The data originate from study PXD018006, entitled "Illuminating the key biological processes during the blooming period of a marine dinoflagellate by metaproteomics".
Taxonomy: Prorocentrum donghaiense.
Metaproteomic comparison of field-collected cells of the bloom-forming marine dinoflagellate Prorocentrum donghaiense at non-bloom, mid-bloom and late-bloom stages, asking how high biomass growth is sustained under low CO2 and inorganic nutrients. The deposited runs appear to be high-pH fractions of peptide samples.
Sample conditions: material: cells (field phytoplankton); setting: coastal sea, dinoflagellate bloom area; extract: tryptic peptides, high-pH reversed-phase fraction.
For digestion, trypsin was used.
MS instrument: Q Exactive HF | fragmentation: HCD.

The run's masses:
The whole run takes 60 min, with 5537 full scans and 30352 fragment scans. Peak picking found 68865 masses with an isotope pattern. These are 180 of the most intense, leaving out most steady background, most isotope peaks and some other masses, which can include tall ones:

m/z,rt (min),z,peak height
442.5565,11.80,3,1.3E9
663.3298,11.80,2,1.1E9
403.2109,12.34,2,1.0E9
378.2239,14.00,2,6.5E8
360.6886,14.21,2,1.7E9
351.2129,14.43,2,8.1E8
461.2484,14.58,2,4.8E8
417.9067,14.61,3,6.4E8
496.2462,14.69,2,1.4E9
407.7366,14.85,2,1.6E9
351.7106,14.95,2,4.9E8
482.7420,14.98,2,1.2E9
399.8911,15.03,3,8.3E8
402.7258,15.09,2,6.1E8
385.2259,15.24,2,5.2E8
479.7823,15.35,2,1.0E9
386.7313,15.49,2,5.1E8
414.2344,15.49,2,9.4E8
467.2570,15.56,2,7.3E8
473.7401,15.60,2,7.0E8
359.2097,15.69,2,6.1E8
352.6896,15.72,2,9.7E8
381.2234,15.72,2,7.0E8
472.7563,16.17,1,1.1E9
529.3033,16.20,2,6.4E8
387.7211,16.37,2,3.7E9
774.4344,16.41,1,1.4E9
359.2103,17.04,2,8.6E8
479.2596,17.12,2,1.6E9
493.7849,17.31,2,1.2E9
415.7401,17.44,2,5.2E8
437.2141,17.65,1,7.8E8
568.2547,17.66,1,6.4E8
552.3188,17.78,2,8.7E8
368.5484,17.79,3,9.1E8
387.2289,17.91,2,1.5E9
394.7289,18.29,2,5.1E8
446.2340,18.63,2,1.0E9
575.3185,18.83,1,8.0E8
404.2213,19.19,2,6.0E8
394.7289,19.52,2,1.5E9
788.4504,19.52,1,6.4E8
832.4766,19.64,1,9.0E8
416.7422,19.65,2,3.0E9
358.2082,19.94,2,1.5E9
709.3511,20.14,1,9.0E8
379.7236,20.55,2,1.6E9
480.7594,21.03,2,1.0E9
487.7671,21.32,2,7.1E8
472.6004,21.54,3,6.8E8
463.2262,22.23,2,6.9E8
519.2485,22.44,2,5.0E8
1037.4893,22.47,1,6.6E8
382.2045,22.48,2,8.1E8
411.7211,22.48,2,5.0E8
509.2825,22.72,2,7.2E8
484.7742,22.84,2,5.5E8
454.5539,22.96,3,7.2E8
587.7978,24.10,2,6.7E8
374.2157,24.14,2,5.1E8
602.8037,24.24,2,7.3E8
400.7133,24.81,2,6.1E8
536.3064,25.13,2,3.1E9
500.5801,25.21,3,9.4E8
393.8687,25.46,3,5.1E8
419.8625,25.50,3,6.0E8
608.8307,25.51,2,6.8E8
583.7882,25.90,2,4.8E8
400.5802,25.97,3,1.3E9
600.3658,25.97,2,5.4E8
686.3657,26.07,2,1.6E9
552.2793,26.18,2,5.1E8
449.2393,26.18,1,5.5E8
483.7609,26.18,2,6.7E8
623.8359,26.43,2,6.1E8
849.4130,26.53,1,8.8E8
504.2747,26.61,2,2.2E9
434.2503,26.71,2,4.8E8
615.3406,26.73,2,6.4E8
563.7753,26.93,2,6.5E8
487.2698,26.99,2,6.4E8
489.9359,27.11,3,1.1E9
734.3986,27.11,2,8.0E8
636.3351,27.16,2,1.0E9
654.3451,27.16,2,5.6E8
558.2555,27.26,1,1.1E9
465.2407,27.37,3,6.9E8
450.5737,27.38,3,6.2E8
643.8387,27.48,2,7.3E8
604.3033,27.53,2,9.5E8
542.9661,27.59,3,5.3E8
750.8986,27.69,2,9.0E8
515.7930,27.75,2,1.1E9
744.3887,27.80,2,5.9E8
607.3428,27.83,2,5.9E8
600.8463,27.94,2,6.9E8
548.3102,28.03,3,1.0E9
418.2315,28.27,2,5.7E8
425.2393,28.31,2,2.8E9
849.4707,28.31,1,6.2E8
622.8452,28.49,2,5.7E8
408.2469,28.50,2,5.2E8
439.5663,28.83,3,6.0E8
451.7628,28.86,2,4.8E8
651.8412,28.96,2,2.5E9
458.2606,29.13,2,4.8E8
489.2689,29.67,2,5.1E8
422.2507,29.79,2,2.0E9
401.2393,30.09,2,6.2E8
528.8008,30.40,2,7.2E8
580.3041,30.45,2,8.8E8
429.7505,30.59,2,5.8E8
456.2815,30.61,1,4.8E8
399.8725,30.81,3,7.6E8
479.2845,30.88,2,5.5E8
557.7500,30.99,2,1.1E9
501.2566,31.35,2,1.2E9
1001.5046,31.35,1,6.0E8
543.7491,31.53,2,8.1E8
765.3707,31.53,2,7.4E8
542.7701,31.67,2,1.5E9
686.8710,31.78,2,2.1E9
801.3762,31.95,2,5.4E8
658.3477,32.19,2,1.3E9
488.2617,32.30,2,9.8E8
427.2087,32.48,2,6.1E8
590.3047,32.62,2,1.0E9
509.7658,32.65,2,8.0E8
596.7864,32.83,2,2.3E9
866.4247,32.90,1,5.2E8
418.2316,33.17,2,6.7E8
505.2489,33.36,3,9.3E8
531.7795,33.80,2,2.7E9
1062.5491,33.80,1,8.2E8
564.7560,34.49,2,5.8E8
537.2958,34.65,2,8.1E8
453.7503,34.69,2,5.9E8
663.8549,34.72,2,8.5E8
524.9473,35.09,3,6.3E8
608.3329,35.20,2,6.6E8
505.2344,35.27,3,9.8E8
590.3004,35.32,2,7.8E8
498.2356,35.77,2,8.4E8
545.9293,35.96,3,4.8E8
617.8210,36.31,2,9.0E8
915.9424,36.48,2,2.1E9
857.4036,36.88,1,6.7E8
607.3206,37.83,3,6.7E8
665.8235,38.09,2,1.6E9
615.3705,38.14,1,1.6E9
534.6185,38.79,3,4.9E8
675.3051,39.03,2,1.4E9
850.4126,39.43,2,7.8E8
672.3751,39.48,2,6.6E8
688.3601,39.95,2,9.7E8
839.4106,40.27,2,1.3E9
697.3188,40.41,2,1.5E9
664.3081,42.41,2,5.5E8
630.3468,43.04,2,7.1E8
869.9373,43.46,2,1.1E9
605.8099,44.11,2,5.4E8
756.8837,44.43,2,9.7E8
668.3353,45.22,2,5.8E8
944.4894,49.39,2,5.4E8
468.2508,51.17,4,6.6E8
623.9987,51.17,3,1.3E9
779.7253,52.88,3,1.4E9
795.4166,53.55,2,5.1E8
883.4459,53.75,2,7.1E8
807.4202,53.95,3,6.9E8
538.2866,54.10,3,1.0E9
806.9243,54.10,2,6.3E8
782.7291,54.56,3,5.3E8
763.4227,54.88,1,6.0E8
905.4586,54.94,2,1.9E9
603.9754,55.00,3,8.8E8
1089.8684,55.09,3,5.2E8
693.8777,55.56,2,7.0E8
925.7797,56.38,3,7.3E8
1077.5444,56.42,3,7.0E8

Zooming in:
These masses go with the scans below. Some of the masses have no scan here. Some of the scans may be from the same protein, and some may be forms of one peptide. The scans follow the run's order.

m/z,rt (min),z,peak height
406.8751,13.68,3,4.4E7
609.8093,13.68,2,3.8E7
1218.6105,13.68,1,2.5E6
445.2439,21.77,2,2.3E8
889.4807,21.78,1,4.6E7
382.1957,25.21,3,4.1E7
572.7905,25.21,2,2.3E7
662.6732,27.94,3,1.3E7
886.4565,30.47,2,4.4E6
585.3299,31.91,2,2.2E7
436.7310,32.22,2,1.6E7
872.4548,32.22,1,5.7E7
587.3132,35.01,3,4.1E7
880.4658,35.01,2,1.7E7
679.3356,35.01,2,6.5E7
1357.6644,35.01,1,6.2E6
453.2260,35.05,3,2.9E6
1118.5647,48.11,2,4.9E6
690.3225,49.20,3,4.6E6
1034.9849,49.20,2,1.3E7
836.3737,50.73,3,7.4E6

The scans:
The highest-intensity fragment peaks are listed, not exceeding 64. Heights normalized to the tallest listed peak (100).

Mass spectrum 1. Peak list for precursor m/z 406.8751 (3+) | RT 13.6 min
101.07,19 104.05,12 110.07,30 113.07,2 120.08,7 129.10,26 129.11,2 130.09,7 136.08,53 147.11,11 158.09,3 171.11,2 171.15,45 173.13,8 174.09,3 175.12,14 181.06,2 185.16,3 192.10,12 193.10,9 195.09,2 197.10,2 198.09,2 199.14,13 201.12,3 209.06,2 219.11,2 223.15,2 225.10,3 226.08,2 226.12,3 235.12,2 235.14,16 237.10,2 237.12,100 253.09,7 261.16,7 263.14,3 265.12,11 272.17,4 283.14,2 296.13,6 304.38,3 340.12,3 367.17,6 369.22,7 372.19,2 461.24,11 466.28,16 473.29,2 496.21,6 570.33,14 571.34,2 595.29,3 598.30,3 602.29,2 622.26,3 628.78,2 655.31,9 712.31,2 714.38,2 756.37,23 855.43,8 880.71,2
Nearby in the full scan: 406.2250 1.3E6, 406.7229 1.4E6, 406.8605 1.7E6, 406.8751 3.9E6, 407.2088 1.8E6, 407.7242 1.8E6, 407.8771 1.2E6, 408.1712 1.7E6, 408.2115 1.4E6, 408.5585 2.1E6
Candidate: TYVVTGHAENK - near certain, 99%
Peak identities: Imm-H at 110.07, y1-H2O at 129.10, y1-NH3 at 130.09, Imm-Y at 136.08, y1 at 147.11, int VV-CO at 171.15, int VT-CO at 173.13, int GH at 195.09, int VV at 199.14, int VT at 201.12, int YV-CO at 235.14, a2 at 237.12, y2 at 261.16, int YV at 263.14, b2 at 265.12, int TGH at 296.13, int TGHA at 367.17, y3-H2O at 372.19, y4 at 461.24, y5 at 598.30, y6 at 655.31, y7 at 756.37, y8 at 855.43

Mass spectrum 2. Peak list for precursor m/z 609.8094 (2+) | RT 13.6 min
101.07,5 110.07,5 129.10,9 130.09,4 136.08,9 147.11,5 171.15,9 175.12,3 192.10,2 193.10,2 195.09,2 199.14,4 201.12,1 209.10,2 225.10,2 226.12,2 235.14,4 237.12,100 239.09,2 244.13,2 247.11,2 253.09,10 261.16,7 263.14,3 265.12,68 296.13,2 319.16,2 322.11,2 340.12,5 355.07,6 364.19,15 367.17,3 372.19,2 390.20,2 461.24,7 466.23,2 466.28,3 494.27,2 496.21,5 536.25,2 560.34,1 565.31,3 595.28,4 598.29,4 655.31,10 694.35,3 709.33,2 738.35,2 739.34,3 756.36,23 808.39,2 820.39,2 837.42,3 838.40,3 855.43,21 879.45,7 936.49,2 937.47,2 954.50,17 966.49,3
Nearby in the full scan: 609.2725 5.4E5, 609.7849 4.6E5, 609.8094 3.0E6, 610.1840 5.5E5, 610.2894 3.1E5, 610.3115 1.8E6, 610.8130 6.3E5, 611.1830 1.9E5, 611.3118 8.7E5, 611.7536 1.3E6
Same neutral mass as scan 1, in a different charge state and at about the same time. Recurring here: scan 1's b2, y1, y2, y4, y5, y6, y7 and y8.
Candidate: TYVVTGHAENK - near certain, 99%
Peak identities: Imm-H at 110.07, y1-H2O at 129.10, y1-NH3 at 130.09, Imm-Y at 136.08, y1 at 147.11, int VV-CO at 171.15, int GH at 195.09, int VV at 199.14, int VT at 201.12, int HA at 209.10, int YV-CO at 235.14, a2 at 237.12, y2-NH3 at 244.13, b2-H2O at 247.11, y2 at 261.16, int YV at 263.14, b2 at 265.12, int TGH at 296.13, b3 at 364.19, int TGHA at 367.17, y3-H2O at 372.19, y3 at 390.20, y4 at 461.24, y5 at 598.29, y6 at 655.31, y7-H2O at 738.35, y7-NH3 at 739.34, y7 at 756.36, y8-H2O at 837.42, y8-NH3 at 838.40, y8 at 855.43, y9-H2O at 936.49, y9-NH3 at 937.47, y9 at 954.50

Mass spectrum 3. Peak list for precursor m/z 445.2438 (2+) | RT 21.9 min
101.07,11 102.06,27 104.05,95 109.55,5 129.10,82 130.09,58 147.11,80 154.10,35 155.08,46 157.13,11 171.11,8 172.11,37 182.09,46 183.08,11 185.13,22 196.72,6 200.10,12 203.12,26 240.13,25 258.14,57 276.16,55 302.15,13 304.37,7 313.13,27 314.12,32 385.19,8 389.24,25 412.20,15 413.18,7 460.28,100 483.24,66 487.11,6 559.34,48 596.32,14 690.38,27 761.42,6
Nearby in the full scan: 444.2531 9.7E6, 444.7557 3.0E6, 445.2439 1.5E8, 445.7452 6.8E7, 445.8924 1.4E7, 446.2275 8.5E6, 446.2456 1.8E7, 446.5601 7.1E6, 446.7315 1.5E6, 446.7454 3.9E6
Candidate: QAMVALEK - near certain, 99%
Peak identities: a1 at 101.07, Imm-E at 102.06, Imm-M at 104.05, y1-H2O at 129.10, y1-NH3 at 130.09, y1 at 147.11, int AL-CO at 157.13, int VA at 171.11, a2 at 172.11, b2-H2O at 182.09, b2-NH3 at 183.08, int AL at 185.13, b2 at 200.10, y2-H2O at 258.14, y2 at 276.16, int AMV at 302.15, b3-H2O at 313.13, b3-NH3 at 314.12, y3 at 389.24, b4-H2O at 412.20, b4-NH3 at 413.18, y4 at 460.28, b5-H2O at 483.24, y5 at 559.34, b6-H2O at 596.32, y6 at 690.38, y7 at 761.42

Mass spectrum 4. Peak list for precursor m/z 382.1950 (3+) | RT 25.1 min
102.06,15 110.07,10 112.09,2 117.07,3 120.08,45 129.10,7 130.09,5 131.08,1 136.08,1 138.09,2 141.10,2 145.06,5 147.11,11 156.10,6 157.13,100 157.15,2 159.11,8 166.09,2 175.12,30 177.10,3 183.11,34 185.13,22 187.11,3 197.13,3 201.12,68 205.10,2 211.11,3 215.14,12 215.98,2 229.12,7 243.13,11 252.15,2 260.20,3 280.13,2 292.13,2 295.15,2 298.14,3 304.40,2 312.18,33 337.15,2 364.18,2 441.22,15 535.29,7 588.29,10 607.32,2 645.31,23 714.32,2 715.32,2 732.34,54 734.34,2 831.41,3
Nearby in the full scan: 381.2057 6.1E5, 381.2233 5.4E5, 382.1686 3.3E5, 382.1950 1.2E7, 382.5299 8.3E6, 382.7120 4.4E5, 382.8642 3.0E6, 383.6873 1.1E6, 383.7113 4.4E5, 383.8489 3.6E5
Candidate: ALEVSGFEHR - near certain, 99%
Peak identities: Imm-E at 102.06, Imm-H at 110.07, Imm-R-NH3 at 112.09, int SG-CO at 117.07, Imm-F at 120.08, int SG at 145.06, a2 at 157.13, int VS-CO at 159.11, y1 at 175.12, int GF-CO at 177.10, b2 at 185.13, int VS at 187.11, int EV-CO at 201.12, int GF at 205.10, int EV-H2O at 211.11, int LE-CO at 215.14, int EV at 229.12, int LE at 243.13, y2-NH3 at 295.15, y2 at 312.18, y3 at 441.22, y4 at 588.29, y5 at 645.31, y6-H2O at 714.32, y6-NH3 at 715.32, y6 at 732.34, y7 at 831.41

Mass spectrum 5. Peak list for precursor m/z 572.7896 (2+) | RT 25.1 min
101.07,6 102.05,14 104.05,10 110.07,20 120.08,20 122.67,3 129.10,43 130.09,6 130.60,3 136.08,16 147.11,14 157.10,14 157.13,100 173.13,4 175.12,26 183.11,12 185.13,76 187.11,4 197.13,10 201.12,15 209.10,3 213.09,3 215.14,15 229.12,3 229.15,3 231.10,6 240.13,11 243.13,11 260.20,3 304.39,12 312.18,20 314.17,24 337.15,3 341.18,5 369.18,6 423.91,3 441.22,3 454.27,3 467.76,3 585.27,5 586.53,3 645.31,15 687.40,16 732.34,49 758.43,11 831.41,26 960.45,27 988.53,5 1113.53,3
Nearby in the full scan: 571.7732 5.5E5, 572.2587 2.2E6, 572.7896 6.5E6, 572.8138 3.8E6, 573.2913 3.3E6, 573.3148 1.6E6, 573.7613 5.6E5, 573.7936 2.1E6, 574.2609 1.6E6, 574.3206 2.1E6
Same neutral mass as scan 4, in a different charge state and at about the same time. Recurring here: scan 4's b2, y1, y2, y3, y5, y6 and y7.
Candidate: ALEVSGFEHR - near certain, 99%
Peak identities: Imm-E at 102.05, Imm-H at 110.07, Imm-F at 120.08, a2 at 157.13, y1 at 175.12, b2 at 185.13, int VS at 187.11, int EV-CO at 201.12, int LE-CO at 215.14, int EV at 229.12, int LE at 243.13, y2 at 312.18, b3 at 314.17, y3 at 441.22, y5 at 645.31, y6 at 732.34, y7 at 831.41, y8 at 960.45

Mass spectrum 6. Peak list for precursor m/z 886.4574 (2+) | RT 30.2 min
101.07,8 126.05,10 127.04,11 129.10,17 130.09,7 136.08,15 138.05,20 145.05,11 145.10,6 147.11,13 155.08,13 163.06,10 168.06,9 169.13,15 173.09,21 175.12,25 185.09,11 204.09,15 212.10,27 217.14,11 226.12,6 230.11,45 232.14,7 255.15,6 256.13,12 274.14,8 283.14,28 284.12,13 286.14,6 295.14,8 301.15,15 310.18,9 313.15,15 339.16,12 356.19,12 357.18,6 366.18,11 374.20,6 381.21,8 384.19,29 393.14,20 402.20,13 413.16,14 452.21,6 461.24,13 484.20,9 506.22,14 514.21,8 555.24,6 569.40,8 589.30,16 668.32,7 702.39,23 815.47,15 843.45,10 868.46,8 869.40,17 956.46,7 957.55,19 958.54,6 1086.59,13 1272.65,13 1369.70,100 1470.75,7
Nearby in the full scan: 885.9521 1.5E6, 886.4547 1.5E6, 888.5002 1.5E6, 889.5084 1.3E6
Candidate: GATATPGEEAALLQTQGR via the M+1 peak - near certain, 99%
Peak identities: a2 at 101.07, int AT-CO at 145.10, int PG at 155.08, int AT at 173.09, y1 at 175.12, b3-H2O at 212.10, b3 at 230.11, y2 at 232.14, int TPG at 256.13, int TAT at 274.14, b4-H2O at 283.14, int PGE at 284.12, b4 at 301.15, a5 at 374.20, b5-H2O at 384.19, b5 at 402.20, int PGEE at 413.16, y4 at 461.24, int PGEEA at 484.20, int PGEEAA at 555.24, y5 at 589.30, y6 at 702.39, y7 at 815.47, y9 at 957.55, y10 at 1086.59, y12 at 1272.65, y13 at 1369.70, y14 at 1470.75

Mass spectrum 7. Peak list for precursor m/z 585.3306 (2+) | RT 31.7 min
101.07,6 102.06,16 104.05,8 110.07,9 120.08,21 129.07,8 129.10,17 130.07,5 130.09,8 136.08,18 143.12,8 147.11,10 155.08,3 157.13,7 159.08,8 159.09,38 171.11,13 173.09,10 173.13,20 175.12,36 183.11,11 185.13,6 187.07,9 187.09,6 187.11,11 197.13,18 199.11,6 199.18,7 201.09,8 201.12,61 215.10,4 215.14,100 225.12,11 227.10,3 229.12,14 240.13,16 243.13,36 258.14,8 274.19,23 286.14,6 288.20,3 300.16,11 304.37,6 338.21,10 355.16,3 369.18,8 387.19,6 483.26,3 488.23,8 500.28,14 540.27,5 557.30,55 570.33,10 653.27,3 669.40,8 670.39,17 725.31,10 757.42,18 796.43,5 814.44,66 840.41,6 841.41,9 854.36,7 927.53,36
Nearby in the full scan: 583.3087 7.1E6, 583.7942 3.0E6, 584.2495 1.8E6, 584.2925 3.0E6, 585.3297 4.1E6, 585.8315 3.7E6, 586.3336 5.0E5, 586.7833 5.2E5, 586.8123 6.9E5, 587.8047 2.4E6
Candidate: EIIGSIGPEVR - near certain, 99%
Peak identities: a1 at 102.06, int IG-CO at 143.12, int GP at 155.08, int IG at 171.11, int SI-CO at 173.13, y1 at 175.12, int SI-H2O at 183.11, int PE-CO at 199.11, int SI at 201.12, a2 at 215.14, b2-H2O at 225.12, int PE at 227.10, int EV at 229.12, int IGS-H2O at 240.13, b2 at 243.13, int IGS at 258.14, y2 at 274.19, b3-H2O at 338.21, y4-NH3 at 483.26, y5-NH3 at 540.27, y5 at 557.30, y7 at 757.42, y8-H2O at 796.43, y8 at 814.44, y9 at 927.53

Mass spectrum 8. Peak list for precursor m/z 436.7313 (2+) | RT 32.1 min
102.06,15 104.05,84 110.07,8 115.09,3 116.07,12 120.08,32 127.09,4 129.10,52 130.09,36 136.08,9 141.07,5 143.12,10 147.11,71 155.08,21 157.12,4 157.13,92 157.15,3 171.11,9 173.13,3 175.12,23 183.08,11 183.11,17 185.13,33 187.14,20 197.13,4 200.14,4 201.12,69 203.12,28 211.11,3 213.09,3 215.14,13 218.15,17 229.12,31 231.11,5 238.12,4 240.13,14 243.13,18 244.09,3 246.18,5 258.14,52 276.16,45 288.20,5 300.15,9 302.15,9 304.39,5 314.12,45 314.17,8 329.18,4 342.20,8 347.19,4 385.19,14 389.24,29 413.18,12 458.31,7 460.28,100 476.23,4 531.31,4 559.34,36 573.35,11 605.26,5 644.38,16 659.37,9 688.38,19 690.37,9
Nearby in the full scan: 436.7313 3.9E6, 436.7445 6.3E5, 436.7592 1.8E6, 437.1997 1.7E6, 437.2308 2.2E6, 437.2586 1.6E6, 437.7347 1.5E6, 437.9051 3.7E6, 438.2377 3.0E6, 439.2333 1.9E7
Against scan 3, the neutral mass is about 17.03 Da lighter. Shared peaks include scan 3's y1, y2, y3, y4 and y5. Moved by the same mass: that scan's b2 to 183.08.
Candidate: (pyro)-QAMVALEK - near certain, 99%
Peak identities: Imm-E at 102.06, Imm-M at 104.05, y1-H2O at 129.10, y1-NH3 at 130.09, int VA-CO at 143.12, y1 at 147.11, a2 at 155.08, int AL-CO at 157.13, int VA at 171.11, b2 at 183.08, int AL at 185.13, int MV-CO at 203.12, int LE-CO at 215.14, int MV at 231.11, int LE at 243.13, y2-H2O at 258.14, y2 at 276.16, int AMV at 302.15, b3 at 314.12, int ALE at 314.17, y3 at 389.24, b4 at 413.18, y4 at 460.28, y5 at 559.34

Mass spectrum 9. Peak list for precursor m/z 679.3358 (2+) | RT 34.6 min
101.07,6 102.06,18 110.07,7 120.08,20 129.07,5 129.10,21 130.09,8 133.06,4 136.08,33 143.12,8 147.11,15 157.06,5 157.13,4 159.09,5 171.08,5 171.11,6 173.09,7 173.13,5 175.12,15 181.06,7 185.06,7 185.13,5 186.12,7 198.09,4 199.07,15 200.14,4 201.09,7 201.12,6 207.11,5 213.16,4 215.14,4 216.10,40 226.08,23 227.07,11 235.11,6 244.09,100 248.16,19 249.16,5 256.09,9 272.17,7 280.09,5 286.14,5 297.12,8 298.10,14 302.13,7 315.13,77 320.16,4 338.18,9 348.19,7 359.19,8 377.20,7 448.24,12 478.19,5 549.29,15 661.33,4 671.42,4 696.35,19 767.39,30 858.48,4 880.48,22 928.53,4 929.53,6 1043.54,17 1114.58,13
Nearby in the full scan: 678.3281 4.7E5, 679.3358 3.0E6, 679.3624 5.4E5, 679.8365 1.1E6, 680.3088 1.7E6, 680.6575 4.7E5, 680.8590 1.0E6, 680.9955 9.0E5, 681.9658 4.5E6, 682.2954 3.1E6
Candidate: NEAYLAFTAETK - near certain, 99%
Peak identities: Imm-E at 102.06, Imm-F at 120.08, y1-H2O at 129.10, y1-NH3 at 130.09, Imm-Y at 136.08, y1 at 147.11, int LA-CO at 157.13, int TA at 173.09, int LA at 185.13, int EA at 201.09, int AY-CO at 207.11, a2 at 216.10, b2-H2O at 226.08, b2-NH3 at 227.07, int AY at 235.11, b2 at 244.09, y2 at 248.16, b3-H2O at 297.12, b3-NH3 at 298.10, int TAE at 302.13, b3 at 315.13, int AFT at 320.16, int AYL at 348.19, y3-H2O at 359.19, y3 at 377.20, y4 at 448.24, b4 at 478.19, y5 at 549.29, y6 at 696.35, y7 at 767.39, y8 at 880.48, y9 at 1043.54, y10 at 1114.58

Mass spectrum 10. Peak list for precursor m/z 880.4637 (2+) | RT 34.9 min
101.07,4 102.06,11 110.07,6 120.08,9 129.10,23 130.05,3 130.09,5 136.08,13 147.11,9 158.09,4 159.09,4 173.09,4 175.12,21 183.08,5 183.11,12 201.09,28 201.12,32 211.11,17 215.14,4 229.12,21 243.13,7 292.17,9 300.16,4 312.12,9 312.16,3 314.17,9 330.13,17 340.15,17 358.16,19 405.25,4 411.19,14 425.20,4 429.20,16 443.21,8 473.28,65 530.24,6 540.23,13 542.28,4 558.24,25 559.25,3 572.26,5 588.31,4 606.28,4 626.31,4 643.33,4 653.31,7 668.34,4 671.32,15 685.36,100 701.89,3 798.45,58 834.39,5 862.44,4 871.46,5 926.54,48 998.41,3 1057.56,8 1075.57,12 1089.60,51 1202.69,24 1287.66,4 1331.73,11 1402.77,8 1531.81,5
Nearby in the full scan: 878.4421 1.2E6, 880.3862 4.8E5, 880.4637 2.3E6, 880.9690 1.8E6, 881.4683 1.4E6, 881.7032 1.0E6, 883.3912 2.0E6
Candidate: EVEAELYKLPDGQLR - near certain, 99%
Peak identities: Imm-Q at 101.07, a1 at 102.06, Imm-Y at 136.08, y1-NH3 at 158.09, int EA-CO at 173.09, y1 at 175.12, int EA-H2O at 183.08, int EA at 201.09, a2 at 201.12, b2-H2O at 211.11, int EL-CO at 215.14, b2 at 229.12, int EL at 243.13, int YK at 292.17, int VEA at 300.16, int EAE-H2O at 312.12, int AEL at 314.17, int EAE at 330.13, b3-H2O at 340.15, b3 at 358.16, int LYK at 405.25, b4-H2O at 411.19, b4 at 429.20, int EAEL at 443.21, y4 at 473.28, b5-H2O at 540.23, b5 at 558.24, y5 at 588.31, a6 at 643.33, b6-H2O at 653.31, y6-NH3 at 668.34, b6 at 671.32, y6 at 685.36, y12++ at 701.89, y7 at 798.45, b7 at 834.39, prec-H2O++ at 871.46, y8 at 926.54, b9-H2O at 1057.56, b9 at 1075.57, y9 at 1089.60, y10 at 1202.69, y11 at 1331.73, y12 at 1402.77, y13 at 1531.81

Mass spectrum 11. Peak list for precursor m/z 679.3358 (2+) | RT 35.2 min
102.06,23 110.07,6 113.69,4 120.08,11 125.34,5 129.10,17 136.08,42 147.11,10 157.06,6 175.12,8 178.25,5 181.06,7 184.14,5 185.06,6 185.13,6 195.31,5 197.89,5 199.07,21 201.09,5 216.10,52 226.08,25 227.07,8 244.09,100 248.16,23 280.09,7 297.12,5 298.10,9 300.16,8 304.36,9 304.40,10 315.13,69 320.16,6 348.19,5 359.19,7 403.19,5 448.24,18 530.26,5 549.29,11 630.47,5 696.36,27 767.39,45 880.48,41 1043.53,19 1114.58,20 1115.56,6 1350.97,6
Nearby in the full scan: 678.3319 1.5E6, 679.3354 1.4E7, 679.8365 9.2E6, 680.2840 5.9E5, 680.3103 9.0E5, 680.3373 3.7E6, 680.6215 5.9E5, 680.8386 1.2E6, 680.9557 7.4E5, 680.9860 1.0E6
The same precursor as scan 9. Recurring here: that scan's y2, y4, y5, y6, y7, y8, y9 and y10.
Candidate: NEAYLAFTAETK - near certain, 99%
Peak identities: Imm-E at 102.06, Imm-F at 120.08, y1-H2O at 129.10, Imm-Y at 136.08, y1 at 147.11, int LA at 185.13, int EA at 201.09, a2 at 216.10, b2-H2O at 226.08, b2-NH3 at 227.07, b2 at 244.09, y2 at 248.16, b3-H2O at 297.12, b3-NH3 at 298.10, b3 at 315.13, int AFT at 320.16, int AYL at 348.19, y3-H2O at 359.19, y4 at 448.24, y5 at 549.29, y6 at 696.36, y7 at 767.39, y8 at 880.48, y9 at 1043.53, y10 at 1114.58

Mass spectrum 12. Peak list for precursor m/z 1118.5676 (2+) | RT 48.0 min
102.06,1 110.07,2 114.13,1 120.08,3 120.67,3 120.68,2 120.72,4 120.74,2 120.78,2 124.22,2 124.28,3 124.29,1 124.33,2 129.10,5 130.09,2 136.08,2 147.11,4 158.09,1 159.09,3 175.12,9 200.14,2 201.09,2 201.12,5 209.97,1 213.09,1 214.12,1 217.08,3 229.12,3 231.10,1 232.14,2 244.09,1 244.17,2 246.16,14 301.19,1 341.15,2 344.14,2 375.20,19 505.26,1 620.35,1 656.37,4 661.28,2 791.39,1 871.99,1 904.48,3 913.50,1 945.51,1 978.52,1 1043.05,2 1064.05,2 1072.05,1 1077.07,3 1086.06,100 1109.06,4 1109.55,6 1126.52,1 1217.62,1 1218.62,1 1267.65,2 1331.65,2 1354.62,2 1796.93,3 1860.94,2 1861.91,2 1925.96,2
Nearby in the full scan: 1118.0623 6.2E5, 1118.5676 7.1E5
Candidate: AEEMKGIQEAIELLSTDEAR via the M+3 peak - likely, 75%
Peak identities: Imm-E at 102.06, y1-NH3 at 158.09, y1 at 175.12, b2 at 201.09, y2 at 246.16, y3 at 375.20, y6-NH3 at 661.28, y7 at 791.39, y8 at 904.48

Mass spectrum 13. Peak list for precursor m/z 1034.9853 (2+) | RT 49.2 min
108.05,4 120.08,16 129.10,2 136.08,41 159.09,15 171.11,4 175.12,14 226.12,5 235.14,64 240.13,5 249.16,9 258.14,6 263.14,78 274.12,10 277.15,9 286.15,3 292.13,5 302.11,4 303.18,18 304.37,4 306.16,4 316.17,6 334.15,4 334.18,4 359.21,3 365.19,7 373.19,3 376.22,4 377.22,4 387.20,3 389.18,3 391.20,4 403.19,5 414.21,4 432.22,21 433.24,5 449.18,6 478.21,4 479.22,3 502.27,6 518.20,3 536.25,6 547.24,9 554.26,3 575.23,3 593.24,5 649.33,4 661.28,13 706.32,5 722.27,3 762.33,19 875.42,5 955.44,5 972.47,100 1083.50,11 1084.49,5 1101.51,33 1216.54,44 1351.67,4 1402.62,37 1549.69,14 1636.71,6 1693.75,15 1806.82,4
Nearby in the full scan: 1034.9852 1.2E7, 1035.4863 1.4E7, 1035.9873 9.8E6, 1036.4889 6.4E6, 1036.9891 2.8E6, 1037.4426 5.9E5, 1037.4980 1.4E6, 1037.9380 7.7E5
Candidate: VYIGSFWDEPLTNDEQR - near certain, 99%
Peak identities: Imm-F at 120.08, Imm-Y at 136.08, Imm-W at 159.09, int IG at 171.11, y1 at 175.12, a2 at 235.14, int IGS-H2O at 240.13, int YI-CO at 249.16, int IGS at 258.14, b2 at 263.14, int WD-CO at 274.12, int YI at 277.15, y2-NH3 at 286.15, int GSF at 292.13, int WD at 302.11, y2 at 303.18, int FW-CO at 306.16, int FW at 334.15, int YIG at 334.18, b3 at 376.22, y3-H2O at 414.21, y3 at 432.22, b4 at 433.24, int GSFW at 478.21, b5-H2O at 502.27, y4 at 547.24, b6-H2O at 649.33, y5 at 661.28, y6 at 762.33, y7 at 875.42, y8-NH3 at 955.44, y8 at 972.47, y9-H2O at 1083.50, y9-NH3 at 1084.49, y9 at 1101.51, y10 at 1216.54, y11 at 1402.62, y12 at 1549.69, y13 at 1636.71, y14 at 1693.75, y15 at 1806.82

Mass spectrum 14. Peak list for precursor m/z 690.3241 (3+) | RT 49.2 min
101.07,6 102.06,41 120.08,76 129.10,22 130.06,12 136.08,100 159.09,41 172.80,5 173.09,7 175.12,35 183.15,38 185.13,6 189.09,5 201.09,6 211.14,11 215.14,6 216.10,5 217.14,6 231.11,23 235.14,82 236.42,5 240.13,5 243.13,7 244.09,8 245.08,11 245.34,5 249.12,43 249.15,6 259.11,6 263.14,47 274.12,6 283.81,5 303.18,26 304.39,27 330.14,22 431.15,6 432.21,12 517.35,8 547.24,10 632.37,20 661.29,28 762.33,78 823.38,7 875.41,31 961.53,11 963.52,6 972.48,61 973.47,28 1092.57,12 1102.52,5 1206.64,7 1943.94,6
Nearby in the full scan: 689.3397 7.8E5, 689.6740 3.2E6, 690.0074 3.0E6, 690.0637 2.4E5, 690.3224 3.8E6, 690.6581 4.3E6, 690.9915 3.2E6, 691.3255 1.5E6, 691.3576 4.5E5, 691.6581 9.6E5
Same neutral mass as scan 13, at another charge and at about the same time. Shared peaks include scan 13's y1, y2, y3, y4, y5, y6, y7 and y8.
Candidate: VYIGSFWDEPLTNDEQR - near certain, 99%
Peak identities: Imm-Q at 101.07, Imm-E at 102.06, Imm-F at 120.08, Imm-Y at 136.08, Imm-W at 159.09, y1 at 175.12, int PL-CO at 183.15, int PL at 211.14, int LT at 215.14, int TN at 216.10, a2 at 235.14, int DE at 245.08, b2 at 263.14, y2 at 303.18, int WDE at 431.15, y3 at 432.21, y4 at 547.24, y5 at 661.29, y6 at 762.33, y7 at 875.41, y8 at 972.48

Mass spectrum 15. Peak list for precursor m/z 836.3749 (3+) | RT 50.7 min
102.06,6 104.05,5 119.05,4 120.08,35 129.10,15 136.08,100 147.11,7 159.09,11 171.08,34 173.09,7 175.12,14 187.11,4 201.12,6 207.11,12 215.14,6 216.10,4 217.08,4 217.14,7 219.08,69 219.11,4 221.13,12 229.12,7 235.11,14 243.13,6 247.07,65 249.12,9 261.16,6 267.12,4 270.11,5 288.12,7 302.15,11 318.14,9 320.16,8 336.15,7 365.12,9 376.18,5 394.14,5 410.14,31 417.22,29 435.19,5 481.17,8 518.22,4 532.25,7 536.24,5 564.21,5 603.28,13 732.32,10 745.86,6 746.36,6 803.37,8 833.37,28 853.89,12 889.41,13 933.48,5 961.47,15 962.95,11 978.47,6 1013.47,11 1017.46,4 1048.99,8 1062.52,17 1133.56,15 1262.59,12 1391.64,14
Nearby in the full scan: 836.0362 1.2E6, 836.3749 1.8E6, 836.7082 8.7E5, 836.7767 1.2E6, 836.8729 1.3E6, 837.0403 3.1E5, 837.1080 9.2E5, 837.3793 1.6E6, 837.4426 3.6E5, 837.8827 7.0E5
Candidate: DMYATFATDVEEATKTEADQNR via the M+1 peak - near certain, 99%
Peak identities: Imm-E at 102.06, Imm-M at 104.05, Imm-F at 120.08, Imm-Y at 136.08, int AT at 173.09, y1 at 175.12, int VE-CO at 201.12, int YA-CO at 207.11, int TD at 217.08, a2 at 219.08, int FA at 219.11, int TF-CO at 221.13, int VE at 229.12, int YA at 235.11, b2 at 247.07, int TF at 249.12, int ATD-H2O at 270.11, int ATD at 288.12, int ATF-H2O at 302.15, int YAT-H2O at 318.14, int ATF at 320.16, int YAT at 336.15, b3 at 410.14, y3 at 417.22, int FATD at 435.19, b4 at 481.17, y4 at 532.25, b5-H2O at 564.21, y5 at 603.28, y6 at 732.32, y13++ at 745.86, y13++ M+1 at 746.36, y14++ at 803.37, y7 at 833.37, y15++ at 853.89, y16++ at 889.41, y8 at 961.47, y17++ at 962.95, y18++ at 1013.47, y19++ at 1048.99, y9 at 1062.52, y10 at 1133.56, y11 at 1262.59, y12 at 1391.64

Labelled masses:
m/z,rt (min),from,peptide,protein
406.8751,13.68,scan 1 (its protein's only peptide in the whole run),TYVVTGHAENK,Nascent polypeptide-associated complex subunit beta (A0ABN9XA52) (rests on one peptide)
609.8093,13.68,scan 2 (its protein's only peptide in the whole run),TYVVTGHAENK,Nascent polypeptide-associated complex subunit beta (A0ABN9XA52) (rests on one peptide)
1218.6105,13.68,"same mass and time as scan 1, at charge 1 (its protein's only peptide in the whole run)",TYVVTGHAENK,Nascent polypeptide-associated complex subunit beta (A0ABN9XA52) (rests on one peptide)
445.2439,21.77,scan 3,QAMVALEK,Cilia- and flagella-associated protein 206 (A0ABN9WSZ1)
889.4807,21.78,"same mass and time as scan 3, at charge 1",QAMVALEK,Cilia- and flagella-associated protein 206 (A0ABN9WSZ1)
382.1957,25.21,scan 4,ALEVSGFEHR,ATP synthase subunit beta (A0ABN9W8K3)
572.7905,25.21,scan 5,ALEVSGFEHR,ATP synthase subunit beta (A0ABN9W8K3)
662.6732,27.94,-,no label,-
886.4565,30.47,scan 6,GATATPGEEAALLQTQGR via the M+1 peak,Cilia- and flagella-associated protein 206 (A0ABN9WSZ1)
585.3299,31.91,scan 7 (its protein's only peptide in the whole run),EIIGSIGPEVR,Uncharacterized protein (A0ABN9RG85) (rests on one peptide)
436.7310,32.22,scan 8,(pyro)-QAMVALEK,Cilia- and flagella-associated protein 206 (A0ABN9WSZ1)
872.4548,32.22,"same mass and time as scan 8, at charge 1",(pyro)-QAMVALEK,Cilia- and flagella-associated protein 206 (A0ABN9WSZ1)
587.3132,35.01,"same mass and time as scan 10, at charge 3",EVEAELYKLPDGQLR,Uncharacterized protein (A0ABN9Y161)
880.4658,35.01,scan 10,EVEAELYKLPDGQLR,Uncharacterized protein (A0ABN9Y161)
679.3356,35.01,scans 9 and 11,NEAYLAFTAETK,Cilia- and flagella-associated protein 206 (A0ABN9WSZ1)
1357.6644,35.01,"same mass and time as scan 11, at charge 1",NEAYLAFTAETK,Cilia- and flagella-associated protein 206 (A0ABN9WSZ1)
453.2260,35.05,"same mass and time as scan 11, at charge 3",NEAYLAFTAETK,Cilia- and flagella-associated protein 206 (A0ABN9WSZ1)
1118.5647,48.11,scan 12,AEEMKGIQEAIELLSTDEAR via the M+3 peak (uncertain),"Cilia- and flagella-associated protein 206 (A0ABN9WSZ1), if the peptide is right"
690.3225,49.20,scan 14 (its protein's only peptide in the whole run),VYIGSFWDEPLTNDEQR,Calmodulin (A0ABN9VKB1) (rests on one peptide)
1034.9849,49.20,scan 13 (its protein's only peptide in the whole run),VYIGSFWDEPLTNDEQR,Calmodulin (A0ABN9VKB1) (rests on one peptide)
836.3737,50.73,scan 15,DMYATFATDVEEATKTEADQNR via the M+1 peak,Cilia- and flagella-associated protein 206 (A0ABN9WSZ1)

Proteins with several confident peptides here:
- Scans 3, 6, 8, 9, 11 and 15: 4 peptides of Cilia- and flagella-associated protein 206 (PCOR1329_LOCUS70294, A0ABN9WSZ1, Prorocentrum cordatum). These scans cover residues 126-145, 153-170 and 217-238 of its 750 residues. Scan 12 may belong here too.